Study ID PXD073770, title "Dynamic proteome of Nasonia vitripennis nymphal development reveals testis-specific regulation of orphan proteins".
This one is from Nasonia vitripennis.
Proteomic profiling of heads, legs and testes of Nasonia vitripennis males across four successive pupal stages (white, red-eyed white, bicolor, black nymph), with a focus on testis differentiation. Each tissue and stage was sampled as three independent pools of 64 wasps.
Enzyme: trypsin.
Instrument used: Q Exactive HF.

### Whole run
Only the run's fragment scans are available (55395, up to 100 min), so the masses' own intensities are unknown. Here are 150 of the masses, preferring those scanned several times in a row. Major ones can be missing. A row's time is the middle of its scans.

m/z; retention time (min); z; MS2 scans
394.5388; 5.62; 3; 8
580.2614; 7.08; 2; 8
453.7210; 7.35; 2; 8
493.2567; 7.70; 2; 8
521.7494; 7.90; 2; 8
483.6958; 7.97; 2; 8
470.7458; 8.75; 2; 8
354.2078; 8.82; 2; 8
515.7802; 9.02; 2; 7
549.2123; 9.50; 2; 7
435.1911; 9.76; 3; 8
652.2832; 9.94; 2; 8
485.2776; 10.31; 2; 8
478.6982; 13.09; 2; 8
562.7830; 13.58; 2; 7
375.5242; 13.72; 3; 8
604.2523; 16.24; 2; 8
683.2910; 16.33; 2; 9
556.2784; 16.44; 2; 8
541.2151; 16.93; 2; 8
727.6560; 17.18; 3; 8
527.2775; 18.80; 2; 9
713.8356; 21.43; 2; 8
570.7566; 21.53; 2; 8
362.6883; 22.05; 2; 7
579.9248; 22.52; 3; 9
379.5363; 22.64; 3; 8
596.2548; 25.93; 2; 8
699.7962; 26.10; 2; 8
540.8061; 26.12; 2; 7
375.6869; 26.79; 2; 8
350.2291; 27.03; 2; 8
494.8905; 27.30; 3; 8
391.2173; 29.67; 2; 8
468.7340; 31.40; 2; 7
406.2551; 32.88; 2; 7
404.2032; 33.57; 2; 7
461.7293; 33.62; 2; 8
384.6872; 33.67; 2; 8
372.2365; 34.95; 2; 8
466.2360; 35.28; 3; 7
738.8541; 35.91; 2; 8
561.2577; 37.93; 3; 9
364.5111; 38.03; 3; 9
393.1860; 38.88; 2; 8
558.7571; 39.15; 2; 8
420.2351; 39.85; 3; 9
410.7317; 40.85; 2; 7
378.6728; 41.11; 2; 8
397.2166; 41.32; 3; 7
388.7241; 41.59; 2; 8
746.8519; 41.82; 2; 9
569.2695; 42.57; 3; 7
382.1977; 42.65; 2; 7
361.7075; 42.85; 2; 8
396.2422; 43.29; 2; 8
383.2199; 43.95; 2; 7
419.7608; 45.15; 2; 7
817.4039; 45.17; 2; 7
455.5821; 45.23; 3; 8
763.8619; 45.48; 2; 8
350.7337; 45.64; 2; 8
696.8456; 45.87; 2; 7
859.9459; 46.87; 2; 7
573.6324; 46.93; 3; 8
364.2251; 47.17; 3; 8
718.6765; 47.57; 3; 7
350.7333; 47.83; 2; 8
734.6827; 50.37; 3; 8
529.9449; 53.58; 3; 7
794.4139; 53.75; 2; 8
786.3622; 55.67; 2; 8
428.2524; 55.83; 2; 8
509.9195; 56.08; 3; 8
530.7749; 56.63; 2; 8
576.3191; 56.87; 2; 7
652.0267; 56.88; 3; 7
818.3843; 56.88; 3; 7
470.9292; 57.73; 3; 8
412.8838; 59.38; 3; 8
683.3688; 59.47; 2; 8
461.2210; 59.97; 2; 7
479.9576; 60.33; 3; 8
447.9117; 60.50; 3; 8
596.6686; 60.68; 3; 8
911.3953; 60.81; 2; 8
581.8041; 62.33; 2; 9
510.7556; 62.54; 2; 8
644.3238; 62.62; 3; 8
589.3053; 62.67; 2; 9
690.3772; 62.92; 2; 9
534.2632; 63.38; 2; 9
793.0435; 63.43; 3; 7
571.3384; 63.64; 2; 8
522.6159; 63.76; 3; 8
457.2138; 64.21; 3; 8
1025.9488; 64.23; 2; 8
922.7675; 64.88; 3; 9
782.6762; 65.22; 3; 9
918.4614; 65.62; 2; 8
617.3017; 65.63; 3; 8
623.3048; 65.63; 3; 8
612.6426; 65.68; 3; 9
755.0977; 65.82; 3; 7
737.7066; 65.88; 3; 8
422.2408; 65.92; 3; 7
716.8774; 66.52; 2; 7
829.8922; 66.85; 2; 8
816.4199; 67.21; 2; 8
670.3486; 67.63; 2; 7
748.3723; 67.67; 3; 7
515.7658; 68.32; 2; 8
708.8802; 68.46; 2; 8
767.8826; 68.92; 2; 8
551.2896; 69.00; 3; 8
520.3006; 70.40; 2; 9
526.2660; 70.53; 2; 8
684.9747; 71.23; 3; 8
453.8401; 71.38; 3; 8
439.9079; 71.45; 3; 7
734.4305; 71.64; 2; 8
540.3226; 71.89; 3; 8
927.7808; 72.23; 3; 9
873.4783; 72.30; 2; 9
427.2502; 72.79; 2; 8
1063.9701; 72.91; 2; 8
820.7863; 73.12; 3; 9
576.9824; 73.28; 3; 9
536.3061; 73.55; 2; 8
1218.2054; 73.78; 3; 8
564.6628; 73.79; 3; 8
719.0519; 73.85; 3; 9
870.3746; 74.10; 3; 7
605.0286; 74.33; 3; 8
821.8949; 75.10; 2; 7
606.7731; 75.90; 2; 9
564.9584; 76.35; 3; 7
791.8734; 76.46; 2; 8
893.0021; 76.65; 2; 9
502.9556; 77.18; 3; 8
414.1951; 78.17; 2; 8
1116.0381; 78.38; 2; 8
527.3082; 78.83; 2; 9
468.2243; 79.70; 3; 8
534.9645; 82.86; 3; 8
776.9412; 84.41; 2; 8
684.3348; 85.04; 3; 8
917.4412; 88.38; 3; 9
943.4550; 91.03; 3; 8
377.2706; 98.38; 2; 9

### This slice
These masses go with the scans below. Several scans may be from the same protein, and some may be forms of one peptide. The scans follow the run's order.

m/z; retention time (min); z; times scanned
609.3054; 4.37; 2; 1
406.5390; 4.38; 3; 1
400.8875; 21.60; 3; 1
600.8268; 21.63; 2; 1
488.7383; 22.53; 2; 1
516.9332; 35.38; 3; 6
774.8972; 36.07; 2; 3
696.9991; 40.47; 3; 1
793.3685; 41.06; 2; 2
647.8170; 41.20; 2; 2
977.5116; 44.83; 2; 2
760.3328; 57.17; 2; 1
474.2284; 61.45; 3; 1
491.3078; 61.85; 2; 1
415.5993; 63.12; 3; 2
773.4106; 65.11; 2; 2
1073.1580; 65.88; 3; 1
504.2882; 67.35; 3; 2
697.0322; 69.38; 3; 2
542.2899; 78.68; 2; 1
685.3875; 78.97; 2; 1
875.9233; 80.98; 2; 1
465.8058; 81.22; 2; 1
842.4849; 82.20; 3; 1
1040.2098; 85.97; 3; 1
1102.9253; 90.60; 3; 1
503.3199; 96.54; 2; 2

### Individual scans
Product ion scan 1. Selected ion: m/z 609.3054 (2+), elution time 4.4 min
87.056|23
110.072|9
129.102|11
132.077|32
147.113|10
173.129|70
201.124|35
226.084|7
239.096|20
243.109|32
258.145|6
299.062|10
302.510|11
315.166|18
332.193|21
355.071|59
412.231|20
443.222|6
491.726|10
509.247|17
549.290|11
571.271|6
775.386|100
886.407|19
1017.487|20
Fragment ions: {"N immonium": 87.06, "H immonium": 110.07, "y1-H2O": 129.10, "y1": 147.11, "a2": 173.13, "b2": 201.12, "internal NQ": 243.11, "y2-NH3": 258.15, "b3": 315.17, "y3": 412.23, "b4": 443.22, "y8++": 509.25, "y4": 549.29, "y6": 775.39, "y8": 1017.49}
Possible sequences:
1) SLNQPEHHQK (firm, 99%)
From: NAD(P)-binding domain-containing protein (100113525, A0A7M7G0W5)

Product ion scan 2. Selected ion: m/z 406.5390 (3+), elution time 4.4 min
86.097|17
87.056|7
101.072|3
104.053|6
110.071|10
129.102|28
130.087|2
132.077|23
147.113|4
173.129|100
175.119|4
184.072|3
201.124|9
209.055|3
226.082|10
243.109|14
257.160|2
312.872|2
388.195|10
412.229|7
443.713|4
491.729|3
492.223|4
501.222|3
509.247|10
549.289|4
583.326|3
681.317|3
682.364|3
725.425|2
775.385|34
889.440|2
The same neutral mass as scan 1, at another charge and at about the same time. The peaks in common include that scan's b2, y1, y3, y4, y6 and y8++.
Fragment ions: {"L/I immonium": 86.10, "N immonium": 87.06, "Q immonium": 101.07, "H immonium": 110.07, "y1-H2O": 129.10, "y1-NH3": 130.09, "y1": 147.11, "a2": 173.13, "b2": 201.12, "internal NQ": 243.11, "y2-H2O": 257.16, "y6++": 388.20, "y3": 412.23, "y7-NH3++": 443.71, "internal QPEH": 492.22, "internal PEHH": 501.22, "y8++": 509.25, "y4": 549.29, "y6": 775.39}
Possible sequences:
1) SLNQPEHHQK (firm, 99%)
From: NAD(P)-binding domain-containing protein (100113525, A0A7M7G0W5)

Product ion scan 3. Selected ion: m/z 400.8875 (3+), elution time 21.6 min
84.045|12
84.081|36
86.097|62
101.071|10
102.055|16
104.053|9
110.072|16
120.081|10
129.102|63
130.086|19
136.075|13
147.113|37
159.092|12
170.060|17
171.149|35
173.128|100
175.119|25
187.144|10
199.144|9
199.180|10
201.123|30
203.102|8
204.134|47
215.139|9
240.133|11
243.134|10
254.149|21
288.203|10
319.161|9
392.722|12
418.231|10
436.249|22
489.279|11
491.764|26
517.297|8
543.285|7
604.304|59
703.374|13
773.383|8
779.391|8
Fragment ions: {"E-H2O immonium": 84.05, "K-NH3 immonium": 84.08, "E immonium": 102.06, "y1-H2O": 129.10, "y1-NH3": 130.09, "y1": 147.11, "a2": 173.13, "b2": 201.12, "y2": 204.13, "y3": 319.16, "y4": 418.23, "y8++": 436.25, "y9-H2O++": 491.76, "y5": 517.30}
Possible sequences:
1) TVEPEKVVDGK (firm, 99%)
From: ATP-dependent (S)-NAD(P)H-hydrate dehydratase (100120400, A0A7M7PZB0)

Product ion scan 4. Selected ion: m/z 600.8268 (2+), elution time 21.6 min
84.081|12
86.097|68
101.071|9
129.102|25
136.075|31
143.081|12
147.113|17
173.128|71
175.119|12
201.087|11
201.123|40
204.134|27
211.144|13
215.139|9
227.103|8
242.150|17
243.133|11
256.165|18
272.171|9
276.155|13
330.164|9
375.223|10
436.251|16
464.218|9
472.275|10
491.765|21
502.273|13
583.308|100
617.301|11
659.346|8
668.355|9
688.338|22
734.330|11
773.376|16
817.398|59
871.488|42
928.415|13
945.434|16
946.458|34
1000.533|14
The same neutral mass as scan 3, in a different charge state and at about the same time. Recurring here: that scan's b2, y1, y2 and y8++.
Fragment ions: {"K-NH3 immonium": 84.08, "y1-H2O": 129.10, "y1": 147.11, "a2": 173.13, "b2": 201.12, "y2": 204.13, "b3": 330.16, "y8++": 436.25, "y9-H2O++": 491.77, "y8": 871.49, "y9": 1000.53}
Possible sequences:
1) TVEPEKVVDGK (good, 90%)
From: ATP-dependent (S)-NAD(P)H-hydrate dehydratase (100120400, A0A7M7PZB0)
Looks chimeric with: AALQEADANAAR/2 at m/z 600.80, with b2 143.08, y1 175.12, b3 256.17, y5 502.27, y6 617.30, y7 688.34, y9 945.43

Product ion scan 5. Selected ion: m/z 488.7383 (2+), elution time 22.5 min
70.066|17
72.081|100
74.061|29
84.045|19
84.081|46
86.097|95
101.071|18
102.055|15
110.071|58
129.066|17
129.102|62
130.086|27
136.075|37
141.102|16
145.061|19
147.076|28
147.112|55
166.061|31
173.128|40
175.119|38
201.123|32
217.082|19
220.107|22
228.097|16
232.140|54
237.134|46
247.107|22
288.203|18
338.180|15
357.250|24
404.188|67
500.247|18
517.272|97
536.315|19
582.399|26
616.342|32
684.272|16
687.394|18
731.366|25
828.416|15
Fragment ions: {"V immonium": 72.08, "T immonium": 74.06, "L/I immonium": 86.10, "b2": 145.06, "y1": 175.12, "internal TD": 217.08, "b3-H2O": 228.10, "y2": 232.14, "y4": 404.19, "y5-NH3": 500.25, "y5": 517.27, "y6": 616.34, "y7": 731.37}
Possible sequences:
1) GSTDVIGDGR (firm, 99%)
From: ATP-dependent (S)-NAD(P)H-hydrate dehydratase (100120400, A0A7M7PZB0)

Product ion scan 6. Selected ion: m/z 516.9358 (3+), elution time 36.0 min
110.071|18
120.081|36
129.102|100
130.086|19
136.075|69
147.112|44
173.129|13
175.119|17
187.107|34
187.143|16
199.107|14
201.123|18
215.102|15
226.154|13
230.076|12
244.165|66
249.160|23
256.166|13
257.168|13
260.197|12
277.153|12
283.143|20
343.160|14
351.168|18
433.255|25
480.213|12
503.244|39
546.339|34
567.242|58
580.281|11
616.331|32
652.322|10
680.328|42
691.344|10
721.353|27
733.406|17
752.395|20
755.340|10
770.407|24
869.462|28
Fragment ions: {"y1-H2O": 129.10, "y1-NH3": 130.09, "y1": 147.11, "b2": 230.08, "b3": 343.16, "y3": 351.17, "y4": 480.21, "y5-CH4SO": 503.24, "y5": 567.24, "y6-CH4SO": 616.33, "b6-NH3": 652.32, "y6": 680.33, "b7-H2O": 752.40, "b7": 770.41, "b8": 869.46}
Possible sequences:
1) NDLKPTTVLSEGM[Oxidation]K (firm, 99%)
From: NAD(P)-binding domain-containing protein (100113525, A0A7M7G0W5)

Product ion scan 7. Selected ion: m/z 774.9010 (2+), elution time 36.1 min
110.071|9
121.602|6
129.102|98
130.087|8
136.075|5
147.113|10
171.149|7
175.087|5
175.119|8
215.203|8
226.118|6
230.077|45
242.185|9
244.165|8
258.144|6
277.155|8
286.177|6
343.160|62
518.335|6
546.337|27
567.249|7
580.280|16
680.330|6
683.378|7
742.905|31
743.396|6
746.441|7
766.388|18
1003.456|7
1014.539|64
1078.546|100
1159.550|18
The same neutral mass as scan 6, in a different charge state and at about the same time. Shared peaks include that scan's b2, b3, y1, y5 and y6.
Fragment ions: {"y1-H2O": 129.10, "y1-NH3": 130.09, "y1": 147.11, "b2": 230.08, "internal LK": 242.19, "b3": 343.16, "y5": 567.25, "y6": 680.33, "prec-CH4SO++": 742.91, "prec-NH3++": 766.39, "y10": 1078.55}
Possible sequences:
1) NDLKPTTVLSEGM[Oxidation]K (good, 90%)
From: NAD(P)-binding domain-containing protein (100113525, A0A7M7G0W5)

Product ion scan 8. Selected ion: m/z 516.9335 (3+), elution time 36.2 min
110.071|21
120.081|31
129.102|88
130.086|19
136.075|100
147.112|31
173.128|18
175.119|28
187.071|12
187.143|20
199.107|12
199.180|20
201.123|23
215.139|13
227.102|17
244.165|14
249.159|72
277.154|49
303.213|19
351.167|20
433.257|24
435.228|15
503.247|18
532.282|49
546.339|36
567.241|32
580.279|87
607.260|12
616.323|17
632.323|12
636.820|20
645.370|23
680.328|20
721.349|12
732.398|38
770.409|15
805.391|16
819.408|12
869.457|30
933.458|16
Same precursor as scan 6 and at about the same time. The peaks in common include scan 6's b7, b8, y1, y3, y5 and y6.
Fragment ions: {"y1-H2O": 129.10, "y1-NH3": 130.09, "y1": 147.11, "y3": 351.17, "y5-CH4SO": 503.25, "y5": 567.24, "y6-CH4SO": 616.32, "y6": 680.33, "b7": 770.41, "b8": 869.46}
Possible sequences:
1) NDLKPTTVLSEGM[Oxidation]K (good, 90%)
From: NAD(P)-binding domain-containing protein (100113525, A0A7M7G0W5)

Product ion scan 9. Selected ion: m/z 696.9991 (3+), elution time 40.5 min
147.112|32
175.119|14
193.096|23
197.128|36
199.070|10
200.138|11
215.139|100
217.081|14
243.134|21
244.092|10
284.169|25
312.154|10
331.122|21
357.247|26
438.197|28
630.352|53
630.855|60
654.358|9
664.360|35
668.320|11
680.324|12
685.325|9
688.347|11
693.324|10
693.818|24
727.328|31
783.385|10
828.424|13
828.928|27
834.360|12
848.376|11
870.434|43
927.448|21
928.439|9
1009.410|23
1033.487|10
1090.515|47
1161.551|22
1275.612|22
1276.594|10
Fragment ions: {"y1": 147.11, "internal SE-H2O": 199.07, "a2": 215.14, "internal SE": 217.08, "b2": 243.13, "internal EN": 244.09, "y2": 284.17, "b3-H2O": 312.15, "internal SEN": 331.12, "y5": 654.36, "b6-H2O": 668.32, "y12-H2O++": 693.32, "y12-NH3++": 693.82, "y6": 783.39, "y7": 870.43, "b8": 928.44, "y8": 1033.49, "y9": 1090.52, "y10": 1161.55, "y11": 1275.61}
Possible sequences:
1) EISENLQNAGYSEEQIHK (firm, 99%)
From: WD repeat-containing protein 52 (A0A7M7IQH1)

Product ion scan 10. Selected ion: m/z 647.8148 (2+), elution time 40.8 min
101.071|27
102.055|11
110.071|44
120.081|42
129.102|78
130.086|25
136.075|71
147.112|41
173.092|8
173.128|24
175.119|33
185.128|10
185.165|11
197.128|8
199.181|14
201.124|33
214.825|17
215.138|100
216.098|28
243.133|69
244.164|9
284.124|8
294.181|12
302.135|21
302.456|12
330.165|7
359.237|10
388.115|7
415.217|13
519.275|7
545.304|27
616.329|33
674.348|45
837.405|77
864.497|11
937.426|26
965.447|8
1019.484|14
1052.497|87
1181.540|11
Fragment ions: {"Q immonium": 101.07, "E immonium": 102.06, "Y immonium": 136.08, "y1": 175.12, "internal LA": 185.13, "a2": 215.14, "internal SQ": 216.10, "b2": 243.13, "b3": 330.17, "y3": 359.24, "y5": 545.30, "y6": 674.35, "y7": 837.41, "y9": 1052.50, "y10": 1181.54}
Possible sequences:
1) LESQYEADLAR (firm, 99%)
From: WD repeat-containing protein 52 (A0A7M7IQH1)

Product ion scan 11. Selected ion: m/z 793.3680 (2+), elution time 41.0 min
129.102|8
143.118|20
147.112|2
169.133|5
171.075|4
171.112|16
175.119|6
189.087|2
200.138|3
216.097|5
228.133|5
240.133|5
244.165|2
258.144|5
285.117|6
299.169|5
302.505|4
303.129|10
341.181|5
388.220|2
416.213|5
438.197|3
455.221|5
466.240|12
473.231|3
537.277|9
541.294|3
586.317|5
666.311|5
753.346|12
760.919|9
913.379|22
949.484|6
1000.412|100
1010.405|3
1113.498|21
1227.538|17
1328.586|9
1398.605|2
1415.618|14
Fragment ions: {"a2": 143.12, "internal ST-H2O": 171.08, "b2": 171.11, "y1": 175.12, "internal ST": 189.09, "internal NI-CO": 200.14, "internal TN": 216.10, "internal NI": 228.13, "b3-H2O": 240.13, "b3": 258.14, "internal STN-H2O": 285.12, "internal STN": 303.13, "b4-H2O": 341.18, "internal STNI": 416.21, "b5-H2O": 455.22, "y4": 466.24, "b5": 473.23, "y5": 537.28, "b6": 586.32, "y7": 753.35, "y8": 913.38, "y9": 1000.41, "y10": 1113.50, "y11": 1227.54, "y12": 1328.59, "y13": 1415.62}
Possible sequences:
1) AVSTNISC[Carbamidomethyl]SEAGSFR (firm, 99%)
From: ATP-dependent (S)-NAD(P)H-hydrate dehydratase (100120400, A0A7M7PZB0)

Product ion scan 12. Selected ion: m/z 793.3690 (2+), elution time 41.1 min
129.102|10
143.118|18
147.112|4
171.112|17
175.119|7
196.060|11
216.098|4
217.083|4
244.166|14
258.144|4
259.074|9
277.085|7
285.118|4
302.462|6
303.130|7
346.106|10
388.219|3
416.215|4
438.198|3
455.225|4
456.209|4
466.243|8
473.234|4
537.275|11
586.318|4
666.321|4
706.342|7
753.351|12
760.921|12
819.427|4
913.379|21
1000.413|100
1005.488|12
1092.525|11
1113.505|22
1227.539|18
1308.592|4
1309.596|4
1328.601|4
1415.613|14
Same precursor as scan 11 and at about the same time. Recurring here: scan 11's y5, y7, y8, y9, y10, y11, y12 and y13.
Fragment ions: {"a2": 143.12, "b2": 171.11, "y1": 175.12, "internal TN": 216.10, "internal SE": 217.08, "b3": 258.14, "internal STN-H2O": 285.12, "internal STN": 303.13, "internal STNI": 416.22, "b5-H2O": 455.23, "b5-NH3": 456.21, "y4": 466.24, "b5": 473.23, "y5": 537.28, "b6": 586.32, "y6": 666.32, "y7": 753.35, "y8": 913.38, "y9": 1000.41, "y10": 1113.51, "y11": 1227.54, "y12": 1328.60, "y13": 1415.61}
Possible sequences:
1) AVSTNISC[Carbamidomethyl]SEAGSFR (firm, 99%)
From: ATP-dependent (S)-NAD(P)H-hydrate dehydratase (100120400, A0A7M7PZB0)

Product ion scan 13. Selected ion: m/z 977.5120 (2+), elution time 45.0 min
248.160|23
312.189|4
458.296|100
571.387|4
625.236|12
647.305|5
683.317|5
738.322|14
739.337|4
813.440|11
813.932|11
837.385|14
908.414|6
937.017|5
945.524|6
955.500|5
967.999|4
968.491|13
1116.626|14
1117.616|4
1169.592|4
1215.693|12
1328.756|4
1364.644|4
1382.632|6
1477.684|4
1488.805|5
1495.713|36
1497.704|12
Fragment ions: none made
Possible sequences: not identified
Some peaks fit a peptide that may have been co-isolated: TPEHC[Carbamidomethyl]IVATNTSAIPITK/2 at m/z 977.01, with y2 248.16, y4 458.30, b5 625.24, b6 738.32, y11 1116.63, y12 1215.69, b13 1382.63, y14 1488.81, b14 1495.71

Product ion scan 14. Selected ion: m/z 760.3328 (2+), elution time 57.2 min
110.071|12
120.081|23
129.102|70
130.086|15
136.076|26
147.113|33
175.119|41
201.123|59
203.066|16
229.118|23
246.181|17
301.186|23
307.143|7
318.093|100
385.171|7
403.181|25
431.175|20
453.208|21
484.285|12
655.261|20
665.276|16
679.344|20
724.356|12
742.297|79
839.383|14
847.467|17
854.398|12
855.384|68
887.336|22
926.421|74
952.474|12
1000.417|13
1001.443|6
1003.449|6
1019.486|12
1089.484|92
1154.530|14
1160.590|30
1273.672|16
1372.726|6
Fragment ions: {"Y immonium": 136.08, "y1": 175.12, "internal IS": 201.12, "b2": 203.07, "internal DI": 229.12, "b3": 318.09, "a4": 403.18, "b4": 431.18, "y3": 453.21, "y5": 655.26, "b6": 665.28, "y6": 742.30, "y7": 855.38, "y8": 926.42, "y9": 1089.48}
Possible sequences:
1) SDDIYAISSDYDR (firm, 99%)
From: Venom acid phosphatase Acph-1 (A0A7M7QRZ9)

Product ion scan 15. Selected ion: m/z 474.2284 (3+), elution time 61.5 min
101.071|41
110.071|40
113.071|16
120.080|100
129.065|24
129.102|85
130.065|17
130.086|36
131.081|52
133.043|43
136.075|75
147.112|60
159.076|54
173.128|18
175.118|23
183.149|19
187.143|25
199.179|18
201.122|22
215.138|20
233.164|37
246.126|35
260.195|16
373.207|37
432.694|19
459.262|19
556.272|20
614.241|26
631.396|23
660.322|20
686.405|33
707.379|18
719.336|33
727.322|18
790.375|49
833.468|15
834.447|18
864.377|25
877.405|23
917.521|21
Fragment ions: {"H immonium": 110.07, "F immonium": 120.08, "y1-H2O": 129.10, "y1-NH3": 130.09, "a2": 131.08, "C(cam) immonium": 133.04, "y1": 147.11, "b2": 159.08, "y6++": 432.69, "y4": 614.24, "y11++": 660.32, "y5": 727.32, "y6": 864.38}
Possible sequences:
1) TGADLVHIFC[Carbamidomethyl]C[Carbamidomethyl]K (firm, 99%)
From: ATP-dependent (S)-NAD(P)H-hydrate dehydratase (100120400, A0A7M7PZB0)
Looks chimeric with: ASAYDFFK/2 at m/z 474.73, with y4 556.27, y5 719.34, y6 790.38, y7 877.41

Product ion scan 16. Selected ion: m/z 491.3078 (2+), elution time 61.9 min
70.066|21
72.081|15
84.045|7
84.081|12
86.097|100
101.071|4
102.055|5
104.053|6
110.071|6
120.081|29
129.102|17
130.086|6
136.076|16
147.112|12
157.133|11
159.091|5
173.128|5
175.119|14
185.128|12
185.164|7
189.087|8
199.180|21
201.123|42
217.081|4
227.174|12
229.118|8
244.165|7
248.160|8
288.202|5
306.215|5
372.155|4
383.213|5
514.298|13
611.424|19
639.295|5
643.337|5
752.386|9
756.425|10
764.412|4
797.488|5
Fragment ions: {"P immonium": 70.07, "L/I immonium": 86.10, "a2": 157.13, "y1": 175.12, "b2": 185.13, "y2": 288.20, "y5++": 306.22, "y5": 611.42, "y7": 797.49}
Possible sequences:
1) LAADPLILR (firm, 99%)
From: Innexin (inx, A0A7M7QSD0)

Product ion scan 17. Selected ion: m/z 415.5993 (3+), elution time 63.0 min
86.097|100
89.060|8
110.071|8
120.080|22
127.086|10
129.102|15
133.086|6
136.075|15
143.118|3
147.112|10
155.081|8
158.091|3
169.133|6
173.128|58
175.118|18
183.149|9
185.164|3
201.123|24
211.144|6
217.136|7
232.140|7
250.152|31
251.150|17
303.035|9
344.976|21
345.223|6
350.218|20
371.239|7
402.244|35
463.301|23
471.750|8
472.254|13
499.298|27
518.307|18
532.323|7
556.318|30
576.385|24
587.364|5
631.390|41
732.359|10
Fragment ions: {"L/I immonium": 86.10, "H immonium": 110.07, "internal GP-CO": 127.09, "internal GP": 155.08, "y1-NH3": 158.09, "y1": 175.12, "y2": 232.14, "y5++": 250.15, "b2": 251.15, "y3": 345.22, "b3": 350.22, "y4": 402.24, "b4": 463.30, "y5": 499.30, "y6": 556.32, "b5": 576.39}
Possible sequences:
1) LHVILIGPGLGR (firm, 99%)
From: ATP-dependent (S)-NAD(P)H-hydrate dehydratase (100120400, A0A7M7PZB0)

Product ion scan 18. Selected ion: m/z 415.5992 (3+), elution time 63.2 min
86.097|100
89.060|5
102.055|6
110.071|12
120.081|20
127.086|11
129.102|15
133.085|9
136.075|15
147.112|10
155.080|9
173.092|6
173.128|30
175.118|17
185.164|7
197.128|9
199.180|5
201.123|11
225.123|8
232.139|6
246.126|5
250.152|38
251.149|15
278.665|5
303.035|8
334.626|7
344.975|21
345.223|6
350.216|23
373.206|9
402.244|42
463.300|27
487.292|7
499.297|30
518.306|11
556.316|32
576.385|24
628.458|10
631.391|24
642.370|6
The same precursor as scan 17 and at about the same time. The peaks in common include scan 17's b5, y1, y2, y3, y4, y5, y5++ and y6.
Fragment ions: {"L/I immonium": 86.10, "H immonium": 110.07, "internal GP-CO": 127.09, "internal GP": 155.08, "y1": 175.12, "y2": 232.14, "y5++": 250.15, "b2": 251.15, "y6++": 278.67, "y3": 345.22, "b3": 350.22, "y4": 402.24, "b4": 463.30, "y5": 499.30, "y6": 556.32, "b5": 576.39}
Possible sequences:
1) LHVILIGPGLGR (firm, 99%)
From: ATP-dependent (S)-NAD(P)H-hydrate dehydratase (100120400, A0A7M7PZB0)

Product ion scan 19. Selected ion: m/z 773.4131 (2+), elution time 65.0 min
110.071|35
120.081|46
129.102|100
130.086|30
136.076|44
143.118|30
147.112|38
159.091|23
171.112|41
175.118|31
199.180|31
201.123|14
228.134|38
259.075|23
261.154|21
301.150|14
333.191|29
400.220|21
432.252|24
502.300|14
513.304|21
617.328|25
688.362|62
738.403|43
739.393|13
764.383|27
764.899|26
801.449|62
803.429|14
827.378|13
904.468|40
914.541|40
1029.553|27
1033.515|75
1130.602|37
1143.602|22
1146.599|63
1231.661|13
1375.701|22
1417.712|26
Fragment ions: {"y1-H2O": 129.10, "y1-NH3": 130.09, "a2": 143.12, "y1": 147.11, "b2": 171.11, "b3": 228.13, "y2": 261.15, "y4": 502.30, "y5": 617.33, "y6": 688.36, "prec-NH3++": 764.90, "y7": 801.45, "y8": 914.54, "y9": 1029.55, "y10": 1130.60, "y11": 1231.66, "y13": 1375.70}
Possible sequences:
1) VAGSTTDILADIQNK (firm, 99%)
From: Peptidase M3A/M3B catalytic domain-containing protein (100119769, A0A7M7ITI4)
Looks chimeric with: KGDVLETEIESLGR/2 at m/z 773.41, with y1 175.12, b3 301.15, b4 400.22, b5 513.30, y7 803.43, y8 904.47, y9 1033.52, y10 1146.60, y13 1417.71

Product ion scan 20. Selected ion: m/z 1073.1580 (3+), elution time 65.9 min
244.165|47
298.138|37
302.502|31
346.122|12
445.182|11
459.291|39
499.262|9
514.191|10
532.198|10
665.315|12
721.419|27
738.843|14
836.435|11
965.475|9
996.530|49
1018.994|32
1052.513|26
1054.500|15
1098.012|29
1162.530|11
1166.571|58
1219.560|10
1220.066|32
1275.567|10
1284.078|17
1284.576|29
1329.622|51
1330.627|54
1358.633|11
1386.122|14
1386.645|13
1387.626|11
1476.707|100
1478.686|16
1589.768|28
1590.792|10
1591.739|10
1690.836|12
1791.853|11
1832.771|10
Fragment ions: {"y2": 244.17, "b3-H2O": 298.14, "internal SEE": 346.12, "b4": 445.18, "y4": 459.29, "y11++": 665.32, "y6": 721.42, "y12++": 738.84, "y7": 836.44, "y8": 965.48, "y18++": 1018.99, "y9": 1052.51, "y19++": 1054.50, "y20++": 1098.01, "y21++": 1162.53, "y10": 1166.57, "y22++": 1219.56, "y22++ 13C": 1220.07, "y23-NH3++": 1275.57, "y23++": 1284.08, "y23++ 13C": 1284.58, "y11": 1329.62, "y11 13C": 1330.63, "y25++": 1386.12, "y12": 1476.71, "y13": 1589.77, "y14": 1690.84, "y15": 1791.85}
Possible sequences:
1) VSEEGFENESAGSTTTIFYNSEDYVSKPK at M+2 (firm, 99%)
From: WD repeat-containing protein 52 (A0A7M7IQH1)

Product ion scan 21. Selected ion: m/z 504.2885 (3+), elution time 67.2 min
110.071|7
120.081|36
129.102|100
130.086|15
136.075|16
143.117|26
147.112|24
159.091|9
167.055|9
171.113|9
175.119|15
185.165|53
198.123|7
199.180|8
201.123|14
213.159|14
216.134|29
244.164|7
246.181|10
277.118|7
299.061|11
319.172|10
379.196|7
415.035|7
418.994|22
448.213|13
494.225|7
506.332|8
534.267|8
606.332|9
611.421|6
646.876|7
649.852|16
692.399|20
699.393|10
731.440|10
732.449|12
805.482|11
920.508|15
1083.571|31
Fragment ions: {"F immonium": 120.08, "y1-H2O": 129.10, "y1-NH3": 130.09, "Y immonium": 136.08, "internal LG-CO": 143.12, "y1": 147.11, "internal LG": 171.11, "a2": 185.17, "internal SK-H2O": 198.12, "b2": 213.16, "internal SK": 216.13, "y2": 246.18, "internal EF": 277.12, "internal SKY": 379.20, "internal SKYD": 494.23, "y4": 506.33, "y10++": 606.33, "y11++": 649.85, "y6": 692.40, "y12++": 699.39, "y7": 805.48, "y8": 920.51, "y9": 1083.57}
Possible sequences:
1) IVSKYDLGEFLVK (firm, 99%)
From: NAD(P)-binding domain-containing protein (100113525, A0A7M7G0W5)

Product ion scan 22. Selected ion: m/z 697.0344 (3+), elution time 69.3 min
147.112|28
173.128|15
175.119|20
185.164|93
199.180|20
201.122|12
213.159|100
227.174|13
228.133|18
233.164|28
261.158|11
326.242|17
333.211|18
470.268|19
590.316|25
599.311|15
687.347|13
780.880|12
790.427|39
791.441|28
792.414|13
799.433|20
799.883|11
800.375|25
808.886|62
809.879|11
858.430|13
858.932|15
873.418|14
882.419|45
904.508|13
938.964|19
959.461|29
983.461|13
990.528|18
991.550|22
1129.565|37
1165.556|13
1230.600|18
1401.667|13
Fragment ions: {"y1": 147.11, "internal SL-CO": 173.13, "a2": 185.16, "internal SL": 201.12, "b2": 213.16, "internal IF-CO": 233.16, "internal IF": 261.16, "b3": 326.24, "y3": 333.21, "y4": 470.27, "y5": 599.31, "y7": 799.43, "y16-H2O++": 799.88, "y16-NH3++": 800.38, "y16++": 808.89, "y17-H2O++": 873.42, "y17++": 882.42, "y18++": 938.96, "y8": 959.46, "y10": 1129.57, "y11": 1230.60, "y13": 1401.67}
Possible sequences:
1) IVIFGGTGNTGLC[Carbamidomethyl]SLEHSVK (good, 90%)
From: NAD(P)-binding domain-containing protein (100113525, A0A7M7G0W5)

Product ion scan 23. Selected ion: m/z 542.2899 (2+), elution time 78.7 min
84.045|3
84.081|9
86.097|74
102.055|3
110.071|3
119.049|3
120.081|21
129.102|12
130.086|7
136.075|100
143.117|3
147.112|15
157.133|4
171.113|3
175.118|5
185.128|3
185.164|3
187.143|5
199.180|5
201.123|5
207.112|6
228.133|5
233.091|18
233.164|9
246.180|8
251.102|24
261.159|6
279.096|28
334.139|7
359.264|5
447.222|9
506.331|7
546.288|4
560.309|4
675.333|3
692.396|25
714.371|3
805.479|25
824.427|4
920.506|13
Relative to scan 21, this peptide measures about 427.28 Da lighter. Shared peaks include that scan's y1, y2, y4, y6, y7 and y8.
Fragment ions: {"E-H2O immonium": 84.05, "K-NH3 immonium": 84.08, "L/I immonium": 86.10, "E immonium": 102.06, "F immonium": 120.08, "y1-H2O": 129.10, "y1-NH3": 130.09, "Y immonium": 136.08, "internal LG-CO": 143.12, "y1": 147.11, "internal LG": 171.11, "internal FL-CO": 233.16, "y2": 246.18, "a2": 251.10, "internal FL": 261.16, "b2": 279.10, "internal GEF": 334.14, "y3": 359.26, "internal LGEF": 447.22, "y4": 506.33, "y6": 692.40, "y7": 805.48, "y8": 920.51}
Possible sequences:
1) YDLGEFLVK (firm, 99%)
From: NAD(P)-binding domain-containing protein (100113525, A0A7M7G0W5)

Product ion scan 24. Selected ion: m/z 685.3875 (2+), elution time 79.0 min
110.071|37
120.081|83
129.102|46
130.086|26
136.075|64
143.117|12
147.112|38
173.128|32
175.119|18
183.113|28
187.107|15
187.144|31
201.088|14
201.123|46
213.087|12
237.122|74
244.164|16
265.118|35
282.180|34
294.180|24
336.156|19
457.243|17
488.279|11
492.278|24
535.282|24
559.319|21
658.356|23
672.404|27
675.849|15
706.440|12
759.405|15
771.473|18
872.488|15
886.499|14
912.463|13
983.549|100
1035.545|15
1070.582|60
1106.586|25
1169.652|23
Fragment ions: {"a2": 173.13, "y1": 175.12, "b2-H2O": 183.11, "b2": 201.12, "b3-H2O": 282.18, "y4": 488.28, "y9++": 492.28, "y5": 559.32, "y6": 672.40, "y7": 771.47, "y8": 886.50, "y9": 983.55, "y10": 1070.58, "y11": 1169.65}
Possible sequences:
1) VTVSPDVLAALER (firm, 99%)
From: WD repeat-containing protein 52 (A0A7M7IQH1)
Looks chimeric with: TYAYLTPDLWK/2 at m/z 685.85, with y1 147.11, b2 265.12, b3 336.16, y5 658.36, y6 759.41, y7 872.49, y8 1035.55, y9 1106.59

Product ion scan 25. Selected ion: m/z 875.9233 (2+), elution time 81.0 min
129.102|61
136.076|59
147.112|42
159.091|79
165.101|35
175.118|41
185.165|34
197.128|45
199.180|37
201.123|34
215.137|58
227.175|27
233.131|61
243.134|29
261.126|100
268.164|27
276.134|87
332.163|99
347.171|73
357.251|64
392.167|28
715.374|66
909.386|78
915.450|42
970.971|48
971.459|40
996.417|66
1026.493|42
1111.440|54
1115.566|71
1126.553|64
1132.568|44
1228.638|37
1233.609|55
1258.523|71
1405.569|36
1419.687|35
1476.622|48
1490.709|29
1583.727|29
Fragment ions: {"y1-H2O": 129.10, "y1": 147.11, "W immonium": 159.09, "b2-CH4SO": 197.13, "a2": 233.13, "b2": 261.13, "b3-CH4SO": 268.16, "b3": 332.16, "y3": 357.25, "y10": 1132.57, "y11": 1233.61, "y12": 1419.69}
Possible sequences:
1) M[Oxidation]LAWTGNDDNFLPLK (good, 90%)
From: Venom acid phosphatase Acph-1 (A0A7M7QRZ9)

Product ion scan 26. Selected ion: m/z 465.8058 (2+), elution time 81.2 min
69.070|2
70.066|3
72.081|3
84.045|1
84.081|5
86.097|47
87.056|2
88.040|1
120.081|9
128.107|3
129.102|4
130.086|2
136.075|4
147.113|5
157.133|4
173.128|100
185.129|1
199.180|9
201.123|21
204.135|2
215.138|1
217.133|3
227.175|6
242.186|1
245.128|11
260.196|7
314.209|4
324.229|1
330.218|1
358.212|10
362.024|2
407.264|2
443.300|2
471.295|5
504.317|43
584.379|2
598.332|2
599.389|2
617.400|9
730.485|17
Fragment ions: {"P immonium": 70.07, "K-NH3 immonium": 84.08, "L/I immonium": 86.10, "F immonium": 120.08, "y1-H2O": 129.10, "y1-NH3": 130.09, "y1": 147.11, "a2": 173.13, "internal II-CO": 199.18, "b2": 201.12, "internal PF-CO": 217.13, "internal II": 227.18, "y2-H2O": 242.19, "internal PF": 245.13, "y2": 260.20, "b3": 314.21, "internal ILP": 324.23, "internal LPF": 358.21, "y3": 407.26, "internal ILPF": 471.30, "y4": 504.32, "y5": 617.40, "y6": 730.49}
Possible sequences:
1) SIILPFIK (firm, 99%)
From: Venom acid phosphatase Acph-1 (A0A7M7QRZ9)

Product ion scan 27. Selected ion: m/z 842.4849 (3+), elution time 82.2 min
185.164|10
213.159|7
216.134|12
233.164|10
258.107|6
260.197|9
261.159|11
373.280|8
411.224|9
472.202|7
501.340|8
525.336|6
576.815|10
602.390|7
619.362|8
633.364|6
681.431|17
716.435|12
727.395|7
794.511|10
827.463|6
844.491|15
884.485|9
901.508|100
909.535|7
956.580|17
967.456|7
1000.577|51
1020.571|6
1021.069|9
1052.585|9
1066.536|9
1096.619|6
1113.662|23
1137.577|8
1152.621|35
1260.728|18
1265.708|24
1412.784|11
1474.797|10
Fragment ions: {"internal LV-CO": 185.16, "internal LV": 213.16, "a3": 216.13, "internal LF-CO": 233.16, "y2": 260.20, "internal LF": 261.16, "y3": 373.28, "y4": 501.34, "b12++": 576.82, "y5": 602.39, "b13++": 633.36, "b7": 681.43, "y6": 716.44, "b8": 794.51, "y7-NH3": 827.46, "y7": 844.49, "y8-NH3": 884.49, "y8": 901.51, "b9": 909.54, "y9": 1000.58, "y19-NH3++": 1020.57, "y19-NH3++ 13C": 1021.07, "y10-NH3": 1096.62, "y10": 1113.66, "b12": 1152.62, "y11": 1260.73, "b13": 1265.71, "b14": 1412.78}
Possible sequences:
1) GVSKPLVIDADGLFLVGQNTQLIK (firm, 99%)
From: ATP-dependent (S)-NAD(P)H-hydrate dehydratase (100120400, A0A7M7PZB0)

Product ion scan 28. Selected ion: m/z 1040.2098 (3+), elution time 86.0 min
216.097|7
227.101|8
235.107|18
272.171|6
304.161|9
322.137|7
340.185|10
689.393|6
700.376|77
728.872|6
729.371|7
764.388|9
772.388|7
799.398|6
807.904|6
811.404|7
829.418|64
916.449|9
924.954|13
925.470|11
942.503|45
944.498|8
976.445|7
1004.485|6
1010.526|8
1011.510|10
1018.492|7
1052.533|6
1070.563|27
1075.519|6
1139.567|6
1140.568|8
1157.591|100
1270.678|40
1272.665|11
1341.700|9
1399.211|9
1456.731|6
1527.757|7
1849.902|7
Fragment ions: {"internal SQ": 216.10, "internal PE": 227.10, "b2": 235.11, "y2": 304.16, "b3": 322.14, "internal PEL": 340.19, "internal PELIVH": 689.39, "y5": 700.38, "y6-H2O": 811.40, "y6": 829.42, "b17-NH3++": 916.45, "b17++": 924.95, "y7-NH3": 925.47, "y7": 942.50, "b9": 1010.53, "y8": 1070.56, "y9-H2O": 1139.57, "y9-NH3": 1140.57, "y9": 1157.59, "y10": 1270.68, "y11": 1341.70, "y24++": 1399.21}
Possible sequences:
1) SFSPELIVHPVLDDNNALSQIEPWLER (good, 90%)
From: ATP-dependent (S)-NAD(P)H-hydrate dehydratase (100120400, A0A7M7PZB0)

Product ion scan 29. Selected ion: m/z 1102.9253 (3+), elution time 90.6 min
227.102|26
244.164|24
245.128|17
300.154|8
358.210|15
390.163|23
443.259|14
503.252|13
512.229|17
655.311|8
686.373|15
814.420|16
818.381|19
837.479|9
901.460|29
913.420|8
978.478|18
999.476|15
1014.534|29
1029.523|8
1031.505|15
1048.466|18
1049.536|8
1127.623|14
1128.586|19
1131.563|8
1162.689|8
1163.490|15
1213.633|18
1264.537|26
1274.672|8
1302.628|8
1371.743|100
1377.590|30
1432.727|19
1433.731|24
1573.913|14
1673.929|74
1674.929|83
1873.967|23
Fragment ions: none made
Possible sequences: not identified

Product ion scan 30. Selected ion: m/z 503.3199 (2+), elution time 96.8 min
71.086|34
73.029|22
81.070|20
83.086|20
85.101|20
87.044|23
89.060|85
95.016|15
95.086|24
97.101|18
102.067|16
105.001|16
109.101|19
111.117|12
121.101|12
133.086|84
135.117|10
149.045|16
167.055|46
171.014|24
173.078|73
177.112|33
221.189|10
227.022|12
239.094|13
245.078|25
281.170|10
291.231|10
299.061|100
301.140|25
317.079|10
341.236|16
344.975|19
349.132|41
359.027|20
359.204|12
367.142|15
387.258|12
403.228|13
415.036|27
Fragment ions: none made
Possible sequences: no peptide assigned

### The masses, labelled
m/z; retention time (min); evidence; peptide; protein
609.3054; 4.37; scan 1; SLNQPEHHQK; NAD(P)-binding domain-containing protein (A0A7M7G0W5)
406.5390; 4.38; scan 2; SLNQPEHHQK; NAD(P)-binding domain-containing protein (A0A7M7G0W5)
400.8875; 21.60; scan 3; TVEPEKVVDGK; ATP-dependent (S)-NAD(P)H-hydrate dehydratase (A0A7M7PZB0)
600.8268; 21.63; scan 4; TVEPEKVVDGK; ATP-dependent (S)-NAD(P)H-hydrate dehydratase (A0A7M7PZB0)
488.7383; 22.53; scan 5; GSTDVIGDGR; ATP-dependent (S)-NAD(P)H-hydrate dehydratase (A0A7M7PZB0)
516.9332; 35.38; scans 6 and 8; NDLKPTTVLSEGM[Oxidation]K; NAD(P)-binding domain-containing protein (A0A7M7G0W5)
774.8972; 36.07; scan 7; NDLKPTTVLSEGM[Oxidation]K; NAD(P)-binding domain-containing protein (A0A7M7G0W5)
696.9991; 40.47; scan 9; EISENLQNAGYSEEQIHK; WD repeat-containing protein 52 (A0A7M7IQH1)
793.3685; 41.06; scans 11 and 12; AVSTNISC[Carbamidomethyl]SEAGSFR; ATP-dependent (S)-NAD(P)H-hydrate dehydratase (A0A7M7PZB0)
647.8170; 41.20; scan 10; LESQYEADLAR; WD repeat-containing protein 52 (A0A7M7IQH1)
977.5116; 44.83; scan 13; unknown; -
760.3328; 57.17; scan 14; SDDIYAISSDYDR; Venom acid phosphatase Acph-1 (A0A7M7QRZ9)
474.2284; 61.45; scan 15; TGADLVHIFC[Carbamidomethyl]C[Carbamidomethyl]K; ATP-dependent (S)-NAD(P)H-hydrate dehydratase (A0A7M7PZB0)
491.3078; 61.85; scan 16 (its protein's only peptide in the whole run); LAADPLILR; inx (rests on one peptide)
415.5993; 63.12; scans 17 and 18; LHVILIGPGLGR; ATP-dependent (S)-NAD(P)H-hydrate dehydratase (A0A7M7PZB0)
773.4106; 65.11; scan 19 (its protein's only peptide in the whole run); VAGSTTDILADIQNK; Peptidase M3A/M3B catalytic domain-containing protein (A0A7M7ITI4) (rests on one peptide)
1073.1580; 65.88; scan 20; VSEEGFENESAGSTTTIFYNSEDYVSKPK at M+2; WD repeat-containing protein 52 (A0A7M7IQH1)
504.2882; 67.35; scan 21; IVSKYDLGEFLVK; NAD(P)-binding domain-containing protein (A0A7M7G0W5)
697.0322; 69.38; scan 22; IVIFGGTGNTGLC[Carbamidomethyl]SLEHSVK; NAD(P)-binding domain-containing protein (A0A7M7G0W5)
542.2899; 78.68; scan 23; YDLGEFLVK; NAD(P)-binding domain-containing protein (A0A7M7G0W5)
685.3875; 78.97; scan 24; VTVSPDVLAALER; WD repeat-containing protein 52 (A0A7M7IQH1)
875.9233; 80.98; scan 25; M[Oxidation]LAWTGNDDNFLPLK; Venom acid phosphatase Acph-1 (A0A7M7QRZ9)
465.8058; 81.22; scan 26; SIILPFIK; Venom acid phosphatase Acph-1 (A0A7M7QRZ9)
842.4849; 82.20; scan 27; GVSKPLVIDADGLFLVGQNTQLIK; ATP-dependent (S)-NAD(P)H-hydrate dehydratase (A0A7M7PZB0)
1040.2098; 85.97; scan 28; SFSPELIVHPVLDDNNALSQIEPWLER; ATP-dependent (S)-NAD(P)H-hydrate dehydratase (A0A7M7PZB0)
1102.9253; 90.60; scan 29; unknown; -
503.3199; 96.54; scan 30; unknown; -

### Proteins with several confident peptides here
- Scans 1, 2, 6, 7, 8, 21, 22 and 23: 5 peptides of NAD(P)-binding domain-containing protein (100113525, A0A7M7G0W5). These scans cover residues 4-23, 77-90 and 171-193 of its 202 residues.
- Scans 3, 4, 5, 11, 12, 15, 17, 18, 27 and 28: 7 peptides of ATP-dependent (S)-NAD(P)H-hydrate dehydratase (100120400, A0A7M7PZB0). These scans cover residues 76-87, 95-133, 150-173, 198-208 and 227-251 of its 327 residues.
- Scans 9, 10, 20 and 24: 4 peptides of WD repeat-containing protein 52 (A0A7M7IQH1). These scans cover residues 10-38, 1259-1271, 1725-1735 and 1855-1872 of its 2009 residues.
- Scans 14, 25 and 26: 3 peptides of Venom acid phosphatase Acph-1 (A0A7M7QRZ9). These scans cover residues 78-90, 143-150 and 305-319 of its 379 residues.